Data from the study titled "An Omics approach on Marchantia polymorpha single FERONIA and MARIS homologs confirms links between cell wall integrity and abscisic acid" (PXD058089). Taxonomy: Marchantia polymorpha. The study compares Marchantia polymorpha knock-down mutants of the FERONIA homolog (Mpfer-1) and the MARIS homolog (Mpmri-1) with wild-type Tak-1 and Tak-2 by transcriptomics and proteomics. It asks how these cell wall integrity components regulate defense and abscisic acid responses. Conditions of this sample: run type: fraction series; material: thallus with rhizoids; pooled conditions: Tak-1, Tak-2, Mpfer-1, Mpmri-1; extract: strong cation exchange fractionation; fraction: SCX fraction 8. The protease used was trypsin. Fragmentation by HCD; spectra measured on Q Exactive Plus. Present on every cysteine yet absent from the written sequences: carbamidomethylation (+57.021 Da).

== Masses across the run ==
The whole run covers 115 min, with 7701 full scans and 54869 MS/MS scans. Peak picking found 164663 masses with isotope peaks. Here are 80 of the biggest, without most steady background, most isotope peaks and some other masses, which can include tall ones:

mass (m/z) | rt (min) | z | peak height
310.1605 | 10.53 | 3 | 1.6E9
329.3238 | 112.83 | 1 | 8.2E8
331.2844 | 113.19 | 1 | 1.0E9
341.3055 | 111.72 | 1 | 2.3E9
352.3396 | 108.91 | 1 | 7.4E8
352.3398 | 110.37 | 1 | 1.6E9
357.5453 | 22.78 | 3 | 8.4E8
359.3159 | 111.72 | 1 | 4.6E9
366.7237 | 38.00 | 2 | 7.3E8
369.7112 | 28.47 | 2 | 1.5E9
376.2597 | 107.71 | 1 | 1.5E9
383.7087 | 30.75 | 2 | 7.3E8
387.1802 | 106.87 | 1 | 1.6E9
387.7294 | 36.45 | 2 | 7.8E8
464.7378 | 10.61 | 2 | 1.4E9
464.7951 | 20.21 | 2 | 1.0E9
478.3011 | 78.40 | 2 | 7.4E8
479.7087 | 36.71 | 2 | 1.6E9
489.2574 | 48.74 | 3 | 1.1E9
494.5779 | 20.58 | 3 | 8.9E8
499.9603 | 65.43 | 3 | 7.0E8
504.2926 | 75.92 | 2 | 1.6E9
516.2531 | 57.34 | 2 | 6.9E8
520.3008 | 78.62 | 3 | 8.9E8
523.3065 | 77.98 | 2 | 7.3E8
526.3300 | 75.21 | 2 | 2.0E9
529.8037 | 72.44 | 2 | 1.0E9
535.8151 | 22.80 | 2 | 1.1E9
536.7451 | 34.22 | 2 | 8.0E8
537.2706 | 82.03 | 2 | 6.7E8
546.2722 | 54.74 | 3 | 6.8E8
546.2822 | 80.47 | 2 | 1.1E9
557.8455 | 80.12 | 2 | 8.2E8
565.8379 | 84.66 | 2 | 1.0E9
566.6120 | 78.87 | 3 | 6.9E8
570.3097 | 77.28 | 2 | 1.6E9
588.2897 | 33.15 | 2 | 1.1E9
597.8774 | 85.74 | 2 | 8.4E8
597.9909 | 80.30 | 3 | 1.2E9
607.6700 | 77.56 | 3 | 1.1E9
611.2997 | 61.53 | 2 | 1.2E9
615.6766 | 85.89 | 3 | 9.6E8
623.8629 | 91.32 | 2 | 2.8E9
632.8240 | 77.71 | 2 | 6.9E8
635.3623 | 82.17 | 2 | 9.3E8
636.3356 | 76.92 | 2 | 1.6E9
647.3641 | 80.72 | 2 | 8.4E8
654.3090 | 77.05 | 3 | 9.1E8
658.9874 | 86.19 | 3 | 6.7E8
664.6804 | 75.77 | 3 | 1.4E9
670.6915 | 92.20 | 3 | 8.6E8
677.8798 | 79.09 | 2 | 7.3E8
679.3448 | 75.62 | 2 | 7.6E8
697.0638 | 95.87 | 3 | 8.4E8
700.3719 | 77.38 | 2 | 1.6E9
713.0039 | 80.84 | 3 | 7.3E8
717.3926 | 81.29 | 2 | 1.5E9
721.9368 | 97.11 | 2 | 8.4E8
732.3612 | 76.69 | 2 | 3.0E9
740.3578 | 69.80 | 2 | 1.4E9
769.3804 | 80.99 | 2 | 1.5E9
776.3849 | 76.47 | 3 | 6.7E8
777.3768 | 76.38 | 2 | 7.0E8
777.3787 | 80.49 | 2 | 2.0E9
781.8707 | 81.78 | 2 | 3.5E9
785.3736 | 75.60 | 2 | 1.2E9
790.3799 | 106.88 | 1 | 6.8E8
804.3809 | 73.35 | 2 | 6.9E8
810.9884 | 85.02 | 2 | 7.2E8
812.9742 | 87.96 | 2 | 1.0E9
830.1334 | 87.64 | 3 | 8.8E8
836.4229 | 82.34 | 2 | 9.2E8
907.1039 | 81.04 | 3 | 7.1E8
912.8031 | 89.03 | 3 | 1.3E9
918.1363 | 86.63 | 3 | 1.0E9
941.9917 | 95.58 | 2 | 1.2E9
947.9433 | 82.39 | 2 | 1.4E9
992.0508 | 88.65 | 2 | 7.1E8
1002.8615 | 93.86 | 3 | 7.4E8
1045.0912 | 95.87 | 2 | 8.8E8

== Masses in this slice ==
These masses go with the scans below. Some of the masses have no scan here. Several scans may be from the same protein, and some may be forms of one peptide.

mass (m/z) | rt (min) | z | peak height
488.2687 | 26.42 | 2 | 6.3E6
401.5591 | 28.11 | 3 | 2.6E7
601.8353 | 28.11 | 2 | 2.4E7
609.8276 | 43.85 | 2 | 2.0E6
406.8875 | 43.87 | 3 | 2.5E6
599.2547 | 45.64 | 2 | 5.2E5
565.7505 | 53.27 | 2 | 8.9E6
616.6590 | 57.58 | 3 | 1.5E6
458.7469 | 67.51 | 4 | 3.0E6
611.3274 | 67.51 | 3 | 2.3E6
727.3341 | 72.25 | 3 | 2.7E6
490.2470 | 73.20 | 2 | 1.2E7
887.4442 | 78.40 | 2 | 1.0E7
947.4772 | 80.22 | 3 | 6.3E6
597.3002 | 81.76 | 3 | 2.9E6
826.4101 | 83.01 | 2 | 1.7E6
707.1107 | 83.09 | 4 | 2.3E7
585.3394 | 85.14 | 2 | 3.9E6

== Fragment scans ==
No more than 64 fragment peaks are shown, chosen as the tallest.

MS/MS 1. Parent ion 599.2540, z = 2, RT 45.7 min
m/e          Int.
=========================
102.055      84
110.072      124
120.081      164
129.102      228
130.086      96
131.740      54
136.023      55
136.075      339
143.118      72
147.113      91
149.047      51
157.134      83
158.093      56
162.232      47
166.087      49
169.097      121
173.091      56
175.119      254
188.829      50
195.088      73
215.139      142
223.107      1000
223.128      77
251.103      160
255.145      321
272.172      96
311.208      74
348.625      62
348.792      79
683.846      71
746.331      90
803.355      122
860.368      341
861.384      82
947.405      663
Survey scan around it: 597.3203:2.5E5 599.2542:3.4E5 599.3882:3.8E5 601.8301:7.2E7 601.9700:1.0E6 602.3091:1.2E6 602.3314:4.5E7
Suggested sequence: SYSGGFCTYR
Reliability: 0.95
Other possibilities: -
From: Peptidase A1 domain-containing protein (AXG93_2022s1110, A0A176VXM8)
Fragment annotation: 175.119 = y1, 746.331 = y5, 803.355 = y6, 860.368 = y7, 947.405 = y8, 251.103 = b2, 158.093 = y1-NH3, 223.107 = a2, 120.081 = F immonium, 136.075 = Y immonium

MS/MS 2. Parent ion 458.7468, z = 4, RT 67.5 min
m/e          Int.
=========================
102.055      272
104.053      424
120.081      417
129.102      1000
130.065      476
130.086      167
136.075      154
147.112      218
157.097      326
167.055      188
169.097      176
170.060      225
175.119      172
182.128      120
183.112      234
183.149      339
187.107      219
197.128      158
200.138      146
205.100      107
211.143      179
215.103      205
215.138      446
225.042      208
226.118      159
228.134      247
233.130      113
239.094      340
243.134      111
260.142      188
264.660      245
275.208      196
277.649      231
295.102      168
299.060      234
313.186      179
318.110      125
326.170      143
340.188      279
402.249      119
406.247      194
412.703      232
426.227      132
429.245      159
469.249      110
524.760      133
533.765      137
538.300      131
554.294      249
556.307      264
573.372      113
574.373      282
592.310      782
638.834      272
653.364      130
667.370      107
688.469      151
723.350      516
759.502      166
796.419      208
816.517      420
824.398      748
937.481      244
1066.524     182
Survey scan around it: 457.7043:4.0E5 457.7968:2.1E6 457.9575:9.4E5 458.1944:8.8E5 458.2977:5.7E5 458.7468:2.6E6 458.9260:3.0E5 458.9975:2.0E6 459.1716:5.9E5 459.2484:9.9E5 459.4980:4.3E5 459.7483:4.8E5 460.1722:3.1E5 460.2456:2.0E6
Suggested sequence: VDNKVPIEITMGEMKK
Reliability: 0.99
Other possibilities: -
From: NADP-dependent oxidoreductase domain-containing protein (AXG93_2789s1170, A0A176W814)
Fragment annotation: 147.112 = y1, 275.208 = y2, 406.247 = y3, 592.310 = y5, 723.350 = y6, 824.398 = y7, 412.703 = y7^2+, 937.481 = y8, 469.249 = y8^2+, 1066.524 = y9, 533.765 = y9^2+, 638.834 = y11^2+, 426.227 = y11^3+, 215.103 = b2, 556.307 = b5, 653.364 = b6, 129.102 = y1-H2O, 130.086 = y1-NH3, 524.760 = y9-H2O^2+, 538.300 = b5-H2O, 187.107 = a2, 318.110 = internal MGE, 340.188 = internal PIE, 102.055 = E immonium, 104.053 = M immonium

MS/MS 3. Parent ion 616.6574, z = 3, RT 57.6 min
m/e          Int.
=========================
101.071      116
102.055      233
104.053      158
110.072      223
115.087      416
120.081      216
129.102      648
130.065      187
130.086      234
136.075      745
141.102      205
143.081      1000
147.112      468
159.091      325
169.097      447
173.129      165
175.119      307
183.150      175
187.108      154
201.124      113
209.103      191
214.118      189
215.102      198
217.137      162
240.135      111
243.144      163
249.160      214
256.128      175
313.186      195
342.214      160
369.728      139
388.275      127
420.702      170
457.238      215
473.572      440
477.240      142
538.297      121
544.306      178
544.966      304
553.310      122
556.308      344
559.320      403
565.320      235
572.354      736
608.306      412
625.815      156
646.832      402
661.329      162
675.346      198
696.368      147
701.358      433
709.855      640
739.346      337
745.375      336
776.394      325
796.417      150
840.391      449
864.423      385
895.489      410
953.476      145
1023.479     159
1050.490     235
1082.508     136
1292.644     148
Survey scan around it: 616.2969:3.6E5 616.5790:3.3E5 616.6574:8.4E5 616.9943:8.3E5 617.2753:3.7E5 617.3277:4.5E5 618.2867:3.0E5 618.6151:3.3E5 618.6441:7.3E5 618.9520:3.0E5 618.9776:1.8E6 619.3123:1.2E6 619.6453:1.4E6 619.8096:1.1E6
Against scan 2, this peptide measures about 15.99 Da heavier. Shared peaks include that scan's b2, b5 and y1. Moved by the same mass, divided by the ion's charge: that scan's y5 to 608.306, y6 to 739.346, y7 to 840.391, y7^2+ to 420.702, y8 to 953.476.
Suggested sequence: VDNKVPIEITMGEM[Oxidation]KK
Reliability: 0.98
Other possibilities: -
From: NADP-dependent oxidoreductase domain-containing protein (AXG93_2789s1170, A0A176W814)
Fragment annotation: 147.112 = y1, 608.306 = y5, 739.346 = y6, 840.391 = y7, 420.702 = y7^2+, 953.476 = y8, 477.240 = y8^2+, 1082.508 = y9, 1292.644 = y11, 646.832 = y11^2+, 696.368 = y12^2+, 215.102 = b2, 457.238 = b4, 556.308 = b5, 895.489 = b8, 129.102 = y1-H2O, 130.086 = y1-NH3, 544.306 = y5-CH4SO, 675.346 = y6-CH4SO, 776.394 = y7-CH4SO, 538.297 = b5-H2O, 187.108 = a2, 342.214 = internal NKV, 102.055 = E immonium, 104.053 = M immonium

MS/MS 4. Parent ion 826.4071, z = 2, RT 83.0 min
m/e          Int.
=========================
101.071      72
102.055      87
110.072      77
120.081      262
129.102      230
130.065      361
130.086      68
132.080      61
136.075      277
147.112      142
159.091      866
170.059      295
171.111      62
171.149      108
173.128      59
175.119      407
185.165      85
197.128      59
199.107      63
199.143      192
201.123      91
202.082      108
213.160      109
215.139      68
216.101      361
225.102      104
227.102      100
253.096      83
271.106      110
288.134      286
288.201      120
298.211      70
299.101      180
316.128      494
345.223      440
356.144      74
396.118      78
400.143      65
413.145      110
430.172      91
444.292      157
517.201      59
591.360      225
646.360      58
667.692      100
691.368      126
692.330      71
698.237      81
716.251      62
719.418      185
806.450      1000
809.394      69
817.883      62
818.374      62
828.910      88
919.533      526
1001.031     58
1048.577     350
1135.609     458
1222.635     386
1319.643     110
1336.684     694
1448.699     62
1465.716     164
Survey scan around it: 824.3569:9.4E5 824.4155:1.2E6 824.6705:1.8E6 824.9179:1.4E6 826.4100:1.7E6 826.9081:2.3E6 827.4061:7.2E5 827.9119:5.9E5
Suggested sequence: WENSSEISQFVGIR
Reliability: 0.99
Other possibilities: -
From: Uncharacterized protein (AXG93_1774s1010, A0A176W3D0)
Fragment annotation: 175.119 = y1, 288.201 = y2, 345.223 = y3, 444.292 = y4, 591.360 = y5, 719.418 = y6, 806.450 = y7, 919.533 = y8, 1048.577 = y9, 1135.609 = y10, 1222.635 = y11, 1336.684 = y12, 1465.716 = y13, 316.128 = b2, 430.172 = b3, 517.201 = b4, 1448.699 = y13-NH3, 413.145 = b3-NH3, 716.251 = b6-NH3, 288.134 = a2, 171.111 = internal GI, 173.128 = internal IS-CO, 201.123 = internal IS, 202.082 = internal NS, 101.071 = Q immonium, 102.055 = E immonium, 120.081 = F immonium, 159.091 = W immonium

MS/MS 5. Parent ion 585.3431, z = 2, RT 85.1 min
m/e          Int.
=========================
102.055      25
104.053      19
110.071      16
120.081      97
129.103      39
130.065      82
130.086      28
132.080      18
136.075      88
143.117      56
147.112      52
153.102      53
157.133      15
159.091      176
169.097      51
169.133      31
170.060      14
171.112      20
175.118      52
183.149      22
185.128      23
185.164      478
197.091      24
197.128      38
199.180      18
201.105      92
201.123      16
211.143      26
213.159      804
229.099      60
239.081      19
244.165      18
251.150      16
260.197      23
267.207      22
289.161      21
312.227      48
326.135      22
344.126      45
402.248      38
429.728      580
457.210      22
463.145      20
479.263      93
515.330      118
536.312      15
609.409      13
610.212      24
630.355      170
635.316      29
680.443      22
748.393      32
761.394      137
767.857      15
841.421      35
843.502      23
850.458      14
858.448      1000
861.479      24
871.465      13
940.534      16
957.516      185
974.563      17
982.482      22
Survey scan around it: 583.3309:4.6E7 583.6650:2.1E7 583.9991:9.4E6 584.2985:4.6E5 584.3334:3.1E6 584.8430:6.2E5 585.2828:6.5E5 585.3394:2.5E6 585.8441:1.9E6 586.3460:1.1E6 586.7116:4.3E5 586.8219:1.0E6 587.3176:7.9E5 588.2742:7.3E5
Suggested sequence: LVVPMDILNR
Reliability: 0.90
Other possibilities: -
From: Uncharacterized protein (AXG93_2834s1230, A0A176WH27)
Fragment annotation: 175.118 = y1, 289.161 = y2, 402.248 = y3, 515.330 = y4, 630.355 = y5, 761.394 = y6, 858.448 = y7, 429.728 = y7^2+, 957.516 = y8, 479.263 = y8^2+, 213.159 = b2, 312.227 = b3, 841.421 = y7-NH3, 185.164 = a2, 169.133 = internal VP-CO, 197.128 = internal VP, 201.105 = internal PM-CO, 229.099 = internal PM, 344.126 = internal PMD, 457.210 = internal PMDI, 104.053 = M immonium

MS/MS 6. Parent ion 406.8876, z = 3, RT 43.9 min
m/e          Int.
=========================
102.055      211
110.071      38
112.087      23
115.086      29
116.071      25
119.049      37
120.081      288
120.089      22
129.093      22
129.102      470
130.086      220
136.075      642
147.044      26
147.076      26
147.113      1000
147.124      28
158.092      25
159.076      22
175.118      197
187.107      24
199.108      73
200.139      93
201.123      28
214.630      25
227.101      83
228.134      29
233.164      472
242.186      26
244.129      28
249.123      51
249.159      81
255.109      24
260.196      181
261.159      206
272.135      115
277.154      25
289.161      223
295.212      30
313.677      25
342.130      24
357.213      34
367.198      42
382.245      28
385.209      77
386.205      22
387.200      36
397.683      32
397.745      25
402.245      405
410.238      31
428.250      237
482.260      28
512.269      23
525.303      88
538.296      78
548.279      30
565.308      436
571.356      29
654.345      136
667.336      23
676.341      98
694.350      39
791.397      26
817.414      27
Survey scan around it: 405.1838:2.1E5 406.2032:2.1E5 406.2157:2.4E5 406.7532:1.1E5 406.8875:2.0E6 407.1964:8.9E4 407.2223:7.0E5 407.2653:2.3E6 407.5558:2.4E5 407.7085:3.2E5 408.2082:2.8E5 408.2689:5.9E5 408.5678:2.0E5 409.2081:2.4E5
Suggested sequence: AKLDPEYLNR
Reliability: 0.99
Other possibilities: -
From: Uncharacterized protein (AXG93_2834s1230, A0A176WH27)
Fragment annotation: 175.118 = y1, 289.161 = y2, 402.245 = y3, 565.308 = y4, 694.350 = y5, 791.397 = y6, 200.139 = b2, 428.250 = b4, 214.630 = b4^2+, 525.303 = b5, 654.345 = b6, 817.414 = b7, 158.092 = y1-NH3, 272.135 = y2-NH3, 548.279 = y4-NH3, 676.341 = y5-H2O, 387.200 = y6-H2O^2+, 295.212 = b3-H2O, 410.238 = b4-H2O, 199.108 = internal PE-CO, 227.101 = internal PE, 228.134 = internal LN, 242.186 = internal KL, 249.159 = internal YL-CO, 277.154 = internal YL, 342.130 = internal DPE, 357.213 = internal KLD, 102.055 = E immonium, 112.087 = R-NH3 immonium, 136.075 = Y immonium

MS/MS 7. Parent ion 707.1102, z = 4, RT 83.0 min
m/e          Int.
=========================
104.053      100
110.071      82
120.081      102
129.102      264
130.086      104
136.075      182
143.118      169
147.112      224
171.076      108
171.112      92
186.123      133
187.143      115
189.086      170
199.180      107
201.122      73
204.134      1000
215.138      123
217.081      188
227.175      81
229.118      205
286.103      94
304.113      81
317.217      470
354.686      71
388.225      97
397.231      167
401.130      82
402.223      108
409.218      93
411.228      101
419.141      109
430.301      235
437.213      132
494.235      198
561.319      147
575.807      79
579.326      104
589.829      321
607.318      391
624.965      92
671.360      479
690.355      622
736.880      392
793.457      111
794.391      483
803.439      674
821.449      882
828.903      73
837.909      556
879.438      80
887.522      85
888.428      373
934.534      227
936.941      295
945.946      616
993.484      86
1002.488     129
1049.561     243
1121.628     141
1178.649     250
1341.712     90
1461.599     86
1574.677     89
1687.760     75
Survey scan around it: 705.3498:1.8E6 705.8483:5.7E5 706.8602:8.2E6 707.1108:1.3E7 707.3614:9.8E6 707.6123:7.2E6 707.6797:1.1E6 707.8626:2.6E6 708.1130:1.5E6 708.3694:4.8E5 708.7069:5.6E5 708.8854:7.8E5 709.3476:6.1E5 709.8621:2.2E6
Suggested sequence: AVEHGITLLDTSDMYGPHTNEILIGK isolated at M+1
Reliability: 0.99
Other possibilities: -
From: NADP-dependent oxidoreductase domain-containing protein (AXG93_2789s1170, A0A176W814)
Fragment annotation: 147.112 = y1, 204.134 = y2, 317.217 = y3, 430.301 = y4, 887.522 = y8, 1121.628 = y10, 561.319 = y10^2+, 1178.649 = y11, 589.829 = y11^2+, 1341.712 = y12, 671.360 = y12^2+, 736.880 = y13^2+, 794.391 = y14^2+, 837.909 = y15^2+, 888.428 = y16^2+, 945.946 = y17^2+, 1002.488 = y18^2+, 171.112 = b2, 437.213 = b4, 494.235 = b5, 607.318 = b6, 354.686 = b7^2+, 821.449 = b8, 411.228 = b8^2+, 934.534 = b9, 1049.561 = b10, 575.807 = b11^2+, 129.102 = y1-H2O, 130.086 = y1-NH3, 186.123 = y2-H2O, 828.903 = y15-H2O^2+, 936.941 = y17-H2O^2+, 993.484 = y18-H2O^2+, 690.355 = b7-H2O, 803.439 = b8-H2O, 402.223 = b8-H2O^2+, 143.118 = a2, 409.218 = a4, 579.326 = a6, 793.457 = a8, 171.076 = internal TS-H2O, 187.143 = internal IT-CO, 189.086 = internal TS, 199.180 = internal LL-CO, 201.122 = internal VE-CO, 215.138 = internal IT, 217.081 = internal DT, 227.175 = internal LL, 229.118 = internal VE, 286.103 = internal DTS-H2O, 304.113 = internal DTS, 419.141 = internal DTSD, 104.053 = M immonium, 110.071 = H immonium, 136.075 = Y immonium

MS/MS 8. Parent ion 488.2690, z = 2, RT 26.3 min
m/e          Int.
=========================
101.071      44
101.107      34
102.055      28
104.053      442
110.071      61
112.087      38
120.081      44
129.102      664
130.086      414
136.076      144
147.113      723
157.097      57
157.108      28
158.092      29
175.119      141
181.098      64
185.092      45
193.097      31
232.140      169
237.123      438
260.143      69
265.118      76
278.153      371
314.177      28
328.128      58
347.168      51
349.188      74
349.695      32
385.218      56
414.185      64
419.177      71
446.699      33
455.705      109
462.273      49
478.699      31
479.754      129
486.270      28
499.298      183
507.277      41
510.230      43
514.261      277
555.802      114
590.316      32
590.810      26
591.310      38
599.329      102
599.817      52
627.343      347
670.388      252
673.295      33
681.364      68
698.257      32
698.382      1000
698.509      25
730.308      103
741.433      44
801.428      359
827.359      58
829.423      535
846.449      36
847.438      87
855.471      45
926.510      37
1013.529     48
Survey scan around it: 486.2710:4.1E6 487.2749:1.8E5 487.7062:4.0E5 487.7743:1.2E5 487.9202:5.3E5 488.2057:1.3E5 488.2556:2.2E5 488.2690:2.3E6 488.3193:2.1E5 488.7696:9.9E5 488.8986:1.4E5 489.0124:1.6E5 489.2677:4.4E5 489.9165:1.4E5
Suggested sequence: RVEELAMK
Reliability: 0.99
Other possibilities: -
From: Uncharacterized protein (AXG93_2834s1230, A0A176WH27)
Fragment annotation: 147.113 = y1, 278.153 = y2, 349.188 = y3, 462.273 = y4, 591.310 = y5, 385.218 = b3, 514.261 = b4, 627.343 = b5, 314.177 = b5^2+, 698.382 = b6, 349.695 = b6^2+, 829.423 = b7, 129.102 = y1-H2O, 130.086 = y1-NH3, 260.143 = y2-H2O, 486.270 = a4, 670.388 = a6, 801.428 = a7, 479.754 = precursor-NH3^2+, 101.107 = K immonium, 102.055 = E immonium, 104.053 = M immonium, 112.087 = R-NH3 immonium

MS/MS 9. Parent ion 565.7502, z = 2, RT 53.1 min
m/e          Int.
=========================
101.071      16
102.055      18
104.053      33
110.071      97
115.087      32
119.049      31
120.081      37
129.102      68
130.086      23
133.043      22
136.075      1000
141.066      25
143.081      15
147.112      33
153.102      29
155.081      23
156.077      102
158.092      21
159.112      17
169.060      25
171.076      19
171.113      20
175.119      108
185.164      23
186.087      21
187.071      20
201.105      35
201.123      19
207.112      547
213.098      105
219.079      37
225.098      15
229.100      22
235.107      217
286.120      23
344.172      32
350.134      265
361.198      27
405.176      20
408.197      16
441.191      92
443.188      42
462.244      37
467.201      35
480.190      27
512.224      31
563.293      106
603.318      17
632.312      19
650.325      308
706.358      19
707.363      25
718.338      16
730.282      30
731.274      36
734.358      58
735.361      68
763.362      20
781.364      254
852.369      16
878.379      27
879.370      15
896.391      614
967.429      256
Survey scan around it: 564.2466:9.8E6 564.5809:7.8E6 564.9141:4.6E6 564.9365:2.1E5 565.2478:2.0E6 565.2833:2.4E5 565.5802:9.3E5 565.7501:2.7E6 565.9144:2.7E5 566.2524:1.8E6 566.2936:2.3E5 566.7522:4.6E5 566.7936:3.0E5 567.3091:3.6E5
Suggested sequence: YADMSTTWR
Reliability: 0.99
Other possibilities: -
From: NADP-dependent oxidoreductase domain-containing protein (AXG93_2789s1170, A0A176W814)
Fragment annotation: 175.119 = y1, 361.198 = y2, 462.244 = y3, 563.293 = y4, 650.325 = y5, 781.364 = y6, 896.391 = y7, 967.429 = y8, 235.107 = b2, 350.134 = b3, 158.092 = y1-NH3, 344.172 = y2-NH3, 632.312 = y5-H2O, 878.379 = y7-H2O, 879.370 = y7-NH3, 207.112 = a2, 187.071 = internal AD, 219.079 = internal MS, 104.053 = M immonium, 136.075 = Y immonium

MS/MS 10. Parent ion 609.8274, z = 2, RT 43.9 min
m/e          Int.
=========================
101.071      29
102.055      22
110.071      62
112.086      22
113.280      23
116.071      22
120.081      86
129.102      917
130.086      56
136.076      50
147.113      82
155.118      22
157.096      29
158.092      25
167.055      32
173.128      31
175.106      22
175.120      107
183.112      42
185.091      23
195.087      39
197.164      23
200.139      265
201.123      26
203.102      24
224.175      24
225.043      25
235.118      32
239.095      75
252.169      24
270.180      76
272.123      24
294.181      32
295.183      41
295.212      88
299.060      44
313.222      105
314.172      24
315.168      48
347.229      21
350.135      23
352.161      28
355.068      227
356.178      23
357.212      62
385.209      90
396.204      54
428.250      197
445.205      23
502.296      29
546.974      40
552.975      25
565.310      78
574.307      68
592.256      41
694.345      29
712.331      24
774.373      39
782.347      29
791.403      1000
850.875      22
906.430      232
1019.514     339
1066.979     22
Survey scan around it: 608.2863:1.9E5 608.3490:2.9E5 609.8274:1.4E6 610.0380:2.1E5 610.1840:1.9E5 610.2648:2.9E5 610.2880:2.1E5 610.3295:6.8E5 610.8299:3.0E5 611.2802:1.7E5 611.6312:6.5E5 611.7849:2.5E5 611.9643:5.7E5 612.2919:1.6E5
Same neutral mass as scan 6, in a different charge state and at about the same time. The peaks in common include scan 6's b2, b4, y1, y4, y5 and y6.
Suggested sequence: AKLDPEYLNR
Reliability: 0.99
Other possibilities: -
From: Uncharacterized protein (AXG93_2834s1230, A0A176WH27)
Fragment annotation: 175.120 = y1, 565.310 = y4, 694.345 = y5, 791.403 = y6, 396.204 = y6^2+, 906.430 = y7, 1019.514 = y8, 574.307 = y9^2+, 200.139 = b2, 313.222 = b3, 428.250 = b4, 158.092 = y1-NH3, 774.373 = y6-NH3, 445.205 = y7-NH3^2+, 183.112 = b2-NH3, 295.212 = b3-H2O, 357.212 = internal KLD, 102.055 = E immonium, 112.086 = R-NH3 immonium, 136.076 = Y immonium

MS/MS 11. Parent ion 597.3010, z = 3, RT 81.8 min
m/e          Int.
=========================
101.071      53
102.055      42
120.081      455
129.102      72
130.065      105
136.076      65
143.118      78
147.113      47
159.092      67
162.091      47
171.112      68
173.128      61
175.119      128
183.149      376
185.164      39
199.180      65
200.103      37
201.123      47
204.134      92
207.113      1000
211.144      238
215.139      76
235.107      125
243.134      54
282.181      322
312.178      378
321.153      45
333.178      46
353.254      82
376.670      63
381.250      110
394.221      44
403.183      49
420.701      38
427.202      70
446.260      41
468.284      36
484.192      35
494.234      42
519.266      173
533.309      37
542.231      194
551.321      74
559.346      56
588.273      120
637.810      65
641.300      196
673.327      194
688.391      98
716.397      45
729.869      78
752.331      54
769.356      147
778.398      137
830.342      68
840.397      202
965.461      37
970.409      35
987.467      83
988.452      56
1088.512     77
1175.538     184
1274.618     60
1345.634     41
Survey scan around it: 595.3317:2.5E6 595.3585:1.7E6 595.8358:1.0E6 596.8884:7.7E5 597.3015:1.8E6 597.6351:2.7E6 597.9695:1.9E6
Suggested sequence: SFPLAVSTFAQVDDHR
Reliability: 0.99
Other possibilities: -
From: Uncharacterized protein (AXG93_2834s1230, A0A176WH27)
Fragment annotation: 175.119 = y1, 312.178 = y2, 427.202 = y3, 542.231 = y4, 641.300 = y5, 321.153 = y5^2+, 769.356 = y6, 840.397 = y7, 420.701 = y7^2+, 987.467 = y8, 494.234 = y8^2+, 1088.512 = y9, 1175.538 = y10, 588.273 = y10^2+, 1274.618 = y11, 637.810 = y11^2+, 1345.634 = y12, 673.327 = y12^2+, 729.869 = y13^2+, 778.398 = y14^2+, 519.266 = y14^3+, 235.107 = b2, 752.331 = y6-NH3, 376.670 = y6-NH3^2+, 207.113 = a2, 143.118 = internal AV-CO, 171.112 = internal AV, 183.149 = internal PL-CO, 200.103 = internal AQ, 211.144 = internal PL, 282.181 = internal PLA, 381.250 = internal PLAV, 468.284 = internal PLAVS, 101.071 = Q immonium, 120.081 = F immonium

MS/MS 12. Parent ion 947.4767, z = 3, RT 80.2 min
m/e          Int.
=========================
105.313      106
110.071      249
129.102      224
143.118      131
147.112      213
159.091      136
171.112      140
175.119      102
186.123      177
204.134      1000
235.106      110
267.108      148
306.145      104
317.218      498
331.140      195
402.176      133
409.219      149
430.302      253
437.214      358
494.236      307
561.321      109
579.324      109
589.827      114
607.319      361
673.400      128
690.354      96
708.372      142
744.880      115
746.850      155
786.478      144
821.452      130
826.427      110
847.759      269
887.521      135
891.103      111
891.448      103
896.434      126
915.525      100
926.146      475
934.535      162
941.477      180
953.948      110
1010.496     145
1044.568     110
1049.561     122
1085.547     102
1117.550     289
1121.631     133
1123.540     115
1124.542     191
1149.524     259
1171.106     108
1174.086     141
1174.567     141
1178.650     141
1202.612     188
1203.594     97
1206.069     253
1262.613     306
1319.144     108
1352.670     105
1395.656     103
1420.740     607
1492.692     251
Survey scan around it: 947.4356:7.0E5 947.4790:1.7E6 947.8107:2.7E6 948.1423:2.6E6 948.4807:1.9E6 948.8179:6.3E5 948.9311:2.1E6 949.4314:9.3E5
Suggested sequence: AVEHGITLLDTSDM[Oxidation]YGPHTNEILIGK
Reliability: 0.99
Other possibilities: -
From: NADP-dependent oxidoreductase domain-containing protein (AXG93_2789s1170, A0A176W814)
Fragment annotation: 147.112 = y1, 204.134 = y2, 317.218 = y3, 430.302 = y4, 786.478 = y7, 887.521 = y8, 1121.631 = y10, 561.321 = y10^2+, 1178.650 = y11, 589.827 = y11^2+, 744.880 = y13^2+, 896.434 = y16^2+, 953.948 = y17^2+, 1010.496 = y18^2+, 1117.550 = y20^2+, 1174.086 = y21^2+, 1202.612 = y22^2+, 847.759 = y23^3+, 171.112 = b2, 437.214 = b4, 494.236 = b5, 607.319 = b6, 708.372 = b7, 821.452 = b8, 934.535 = b9, 1049.561 = b10, 1352.670 = b13, 1149.524 = b21^2+, 1206.069 = b22^2+, 1262.613 = b23^2+, 1319.144 = b24^2+, 129.102 = y1-H2O, 186.123 = y2-H2O, 690.354 = b7-H2O, 143.118 = a2, 409.219 = a4, 579.324 = a6, 926.146 = precursor-CH4SO^3+, 941.477 = precursor-H2O^3+, 267.108 = internal EH, 110.071 = H immonium

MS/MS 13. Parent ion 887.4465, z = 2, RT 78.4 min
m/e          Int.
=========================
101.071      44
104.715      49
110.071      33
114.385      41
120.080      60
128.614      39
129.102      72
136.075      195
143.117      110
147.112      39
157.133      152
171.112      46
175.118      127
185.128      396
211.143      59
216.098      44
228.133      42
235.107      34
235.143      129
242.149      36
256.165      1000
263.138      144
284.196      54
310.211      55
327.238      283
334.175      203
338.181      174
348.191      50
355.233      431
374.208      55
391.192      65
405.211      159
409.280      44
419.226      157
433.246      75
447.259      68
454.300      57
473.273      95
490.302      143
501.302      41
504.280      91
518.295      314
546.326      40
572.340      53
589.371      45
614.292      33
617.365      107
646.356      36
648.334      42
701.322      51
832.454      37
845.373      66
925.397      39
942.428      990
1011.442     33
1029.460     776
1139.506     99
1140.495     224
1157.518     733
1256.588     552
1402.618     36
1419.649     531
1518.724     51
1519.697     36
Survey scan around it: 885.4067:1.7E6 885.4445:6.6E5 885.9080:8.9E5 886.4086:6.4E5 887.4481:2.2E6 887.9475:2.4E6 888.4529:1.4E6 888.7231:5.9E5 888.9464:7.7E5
Suggested sequence: ALAVYVQSPGSSFEYR
Reliability: 0.99
Other possibilities: -
From: Uncharacterized protein (AXG93_2834s1230, A0A176WH27)
Fragment annotation: 175.118 = y1, 338.181 = y2, 614.292 = y4, 701.322 = y5, 845.373 = y7, 942.428 = y8, 1029.460 = y9, 1157.518 = y10, 1256.588 = y11, 1419.649 = y12, 1518.724 = y13, 185.128 = b2, 256.165 = b3, 355.233 = b4, 518.295 = b5, 617.365 = b6, 832.454 = b8, 925.397 = y8-NH3, 1011.442 = y9-H2O, 1139.506 = y10-H2O, 1140.495 = y10-NH3, 1402.618 = y12-NH3, 157.133 = a2, 327.238 = a4, 490.302 = a5, 589.371 = a6, 143.117 = internal AV-CO, 171.112 = internal AV, 216.098 = internal QS, 228.133 = internal VQ, 235.107 = internal SF, 235.143 = internal VY-CO, 263.138 = internal VY, 284.196 = internal LAV, 334.175 = internal AVY, 433.246 = internal AVYV, 447.259 = internal LAVY, 101.071 = Q immonium, 120.080 = F immonium, 136.075 = Y immonium

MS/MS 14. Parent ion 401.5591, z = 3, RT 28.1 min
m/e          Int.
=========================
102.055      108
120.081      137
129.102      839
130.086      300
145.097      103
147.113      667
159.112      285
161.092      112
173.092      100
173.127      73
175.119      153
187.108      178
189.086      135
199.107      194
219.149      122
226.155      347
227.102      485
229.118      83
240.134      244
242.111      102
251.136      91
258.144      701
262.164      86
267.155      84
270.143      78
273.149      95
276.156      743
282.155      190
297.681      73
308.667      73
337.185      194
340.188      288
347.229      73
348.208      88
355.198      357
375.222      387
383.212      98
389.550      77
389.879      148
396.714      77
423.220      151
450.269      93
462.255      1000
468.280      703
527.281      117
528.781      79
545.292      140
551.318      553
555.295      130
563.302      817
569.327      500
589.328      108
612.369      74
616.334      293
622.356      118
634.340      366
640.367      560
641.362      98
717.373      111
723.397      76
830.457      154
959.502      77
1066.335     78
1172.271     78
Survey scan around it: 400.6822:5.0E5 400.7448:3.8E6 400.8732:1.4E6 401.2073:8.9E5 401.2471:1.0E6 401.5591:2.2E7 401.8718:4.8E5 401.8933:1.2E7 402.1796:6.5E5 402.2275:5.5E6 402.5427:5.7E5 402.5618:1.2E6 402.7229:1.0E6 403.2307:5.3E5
Suggested sequence: VSASGIVVDVEK
Reliability: 0.99
Other possibilities: -
From: Integrase catalytic domain-containing protein (AXG93_1609s1000, A0A176W2R8)
Fragment annotation: 147.113 = y1, 276.156 = y2, 375.222 = y3, 187.108 = b2, 258.144 = b3, 129.102 = y1-H2O, 130.086 = y1-NH3, 240.134 = b3-H2O, 159.112 = a2, 102.055 = E immonium

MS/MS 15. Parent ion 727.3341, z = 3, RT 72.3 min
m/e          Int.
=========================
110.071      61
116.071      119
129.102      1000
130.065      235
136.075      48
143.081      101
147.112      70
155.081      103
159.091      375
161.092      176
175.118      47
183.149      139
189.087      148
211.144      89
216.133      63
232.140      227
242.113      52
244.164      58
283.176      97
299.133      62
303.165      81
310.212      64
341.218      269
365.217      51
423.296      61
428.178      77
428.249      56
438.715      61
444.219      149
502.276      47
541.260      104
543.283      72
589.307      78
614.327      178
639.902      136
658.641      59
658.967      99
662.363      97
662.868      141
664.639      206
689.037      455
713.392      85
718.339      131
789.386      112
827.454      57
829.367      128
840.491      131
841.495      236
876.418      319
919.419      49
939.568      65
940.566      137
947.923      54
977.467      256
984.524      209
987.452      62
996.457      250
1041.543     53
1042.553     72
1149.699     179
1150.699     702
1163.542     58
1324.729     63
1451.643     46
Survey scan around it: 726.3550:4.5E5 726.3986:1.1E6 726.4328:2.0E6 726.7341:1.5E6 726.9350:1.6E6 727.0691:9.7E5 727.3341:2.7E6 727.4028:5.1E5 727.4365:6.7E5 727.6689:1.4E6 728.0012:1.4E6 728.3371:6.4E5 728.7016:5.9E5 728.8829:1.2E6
Suggested sequence: STPGSGELSSNWTSAESHFAK
Reliability: 0.99
Other possibilities: -
From: RAP domain-containing protein (AXG93_2415s1150, A0A176VXB7)
Fragment annotation: 147.112 = y1, 365.217 = y3, 502.276 = y4, 589.307 = y5, 789.386 = y7, 876.418 = y8, 438.715 = y8^2+, 977.467 = y9, 1163.542 = y10, 1451.643 = y13, 919.419 = y17^2+, 947.923 = y18^2+, 996.457 = y19^2+, 664.639 = y19^3+, 189.087 = b2, 129.102 = y1-H2O, 987.452 = y19-H2O^2+, 161.092 = a2, 242.113 = internal PGS, 299.133 = internal PGSG, 428.178 = internal PGSGE, 541.260 = internal PGSGEL, 110.071 = H immonium, 159.091 = W immonium

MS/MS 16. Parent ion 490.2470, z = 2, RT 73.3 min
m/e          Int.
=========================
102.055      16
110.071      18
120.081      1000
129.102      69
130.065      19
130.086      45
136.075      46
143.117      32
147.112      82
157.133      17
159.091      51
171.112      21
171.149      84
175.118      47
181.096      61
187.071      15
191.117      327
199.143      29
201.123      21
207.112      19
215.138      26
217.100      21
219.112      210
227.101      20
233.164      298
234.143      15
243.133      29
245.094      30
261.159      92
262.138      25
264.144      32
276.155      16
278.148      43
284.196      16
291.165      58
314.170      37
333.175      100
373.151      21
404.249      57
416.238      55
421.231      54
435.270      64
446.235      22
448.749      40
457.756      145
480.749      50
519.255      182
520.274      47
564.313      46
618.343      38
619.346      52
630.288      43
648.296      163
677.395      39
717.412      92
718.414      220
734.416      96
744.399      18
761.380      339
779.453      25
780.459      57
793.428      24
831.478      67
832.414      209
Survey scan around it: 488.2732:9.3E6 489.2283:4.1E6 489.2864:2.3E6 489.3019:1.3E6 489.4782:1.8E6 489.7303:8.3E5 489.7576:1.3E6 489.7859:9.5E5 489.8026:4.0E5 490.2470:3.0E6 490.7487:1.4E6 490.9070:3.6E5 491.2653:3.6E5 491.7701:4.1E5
Suggested sequence: FAIEWGEK
Reliability: 0.99
Other possibilities: -
From: NADP-dependent oxidoreductase domain-containing protein (AXG93_2789s1170, A0A176W814)
Fragment annotation: 147.112 = y1, 276.155 = y2, 333.175 = y3, 519.255 = y4, 648.296 = y5, 761.380 = y6, 832.414 = y7, 219.112 = b2, 129.102 = y1-H2O, 130.086 = y1-NH3, 630.288 = y5-H2O, 191.117 = a2, 187.071 = internal GE, 215.138 = internal IE-CO, 243.133 = internal IE, 314.170 = internal AIE, 373.151 = internal EWG, 102.055 = E immonium, 120.081 = F immonium, 159.091 = W immonium
Another precursor seems to contribute: FIVVDIGSK (2+), giving 234.143 = y2, 261.159 = b2, 291.165 = y3, 404.249 = y4, 618.343 = y6, 717.412 = y7

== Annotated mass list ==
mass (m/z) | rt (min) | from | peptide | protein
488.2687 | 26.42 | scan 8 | RVEELAMK | Uncharacterized protein (A0A176WH27)
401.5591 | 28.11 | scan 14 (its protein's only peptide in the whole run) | VSASGIVVDVEK | Integrase catalytic domain-containing protein (A0A176W2R8) (rests on one peptide)
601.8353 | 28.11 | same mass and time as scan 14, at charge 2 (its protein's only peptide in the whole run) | VSASGIVVDVEK | Integrase catalytic domain-containing protein (A0A176W2R8) (rests on one peptide)
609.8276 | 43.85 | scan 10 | AKLDPEYLNR | Uncharacterized protein (A0A176WH27)
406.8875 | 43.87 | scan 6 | AKLDPEYLNR | Uncharacterized protein (A0A176WH27)
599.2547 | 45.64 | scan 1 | SYSGGFCTYR | Peptidase A1 domain-containing protein (A0A176VXM8)
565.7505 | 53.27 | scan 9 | YADMSTTWR | NADP-dependent oxidoreductase domain-containing protein (A0A176W814)
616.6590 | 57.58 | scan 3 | VDNKVPIEITMGEM[Oxidation]KK | NADP-dependent oxidoreductase domain-containing protein (A0A176W814)
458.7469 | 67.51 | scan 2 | VDNKVPIEITMGEMKK | NADP-dependent oxidoreductase domain-containing protein (A0A176W814)
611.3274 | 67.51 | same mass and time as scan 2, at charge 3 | VDNKVPIEITMGEMKK | NADP-dependent oxidoreductase domain-containing protein (A0A176W814)
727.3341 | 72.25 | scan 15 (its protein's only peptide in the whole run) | STPGSGELSSNWTSAESHFAK | RAP domain-containing protein (A0A176VXB7) (rests on one peptide)
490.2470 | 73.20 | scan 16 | FAIEWGEK | NADP-dependent oxidoreductase domain-containing protein (A0A176W814)
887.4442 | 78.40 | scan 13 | ALAVYVQSPGSSFEYR | Uncharacterized protein (A0A176WH27)
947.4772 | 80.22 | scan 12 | AVEHGITLLDTSDM[Oxidation]YGPHTNEILIGK | NADP-dependent oxidoreductase domain-containing protein (A0A176W814)
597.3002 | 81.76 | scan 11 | SFPLAVSTFAQVDDHR | Uncharacterized protein (A0A176WH27)
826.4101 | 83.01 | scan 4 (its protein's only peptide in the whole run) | WENSSEISQFVGIR | Uncharacterized protein (A0A176W3D0) (rests on one peptide)
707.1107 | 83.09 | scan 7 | AVEHGITLLDTSDMYGPHTNEILIGK isolated at M+1 | NADP-dependent oxidoreductase domain-containing protein (A0A176W814)
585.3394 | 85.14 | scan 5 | LVVPMDILNR | Uncharacterized protein (A0A176WH27)

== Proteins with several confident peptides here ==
- Scans 2, 3, 7, 9, 12 and 16: 4 peptides of NADP-dependent oxidoreductase domain-containing protein (AXG93_2789s1170, A0A176W814). These scans cover residues 45-70, 85-92, 127-142 and 315-323 of its 338 residues.
- Scans 5, 6, 8, 10, 11 and 13: 5 peptides of Uncharacterized protein (AXG93_2834s1230, A0A176WH27). These scans cover residues 10-25, 59-74, 131-138, 158-167 and 176-185 of its 188 residues.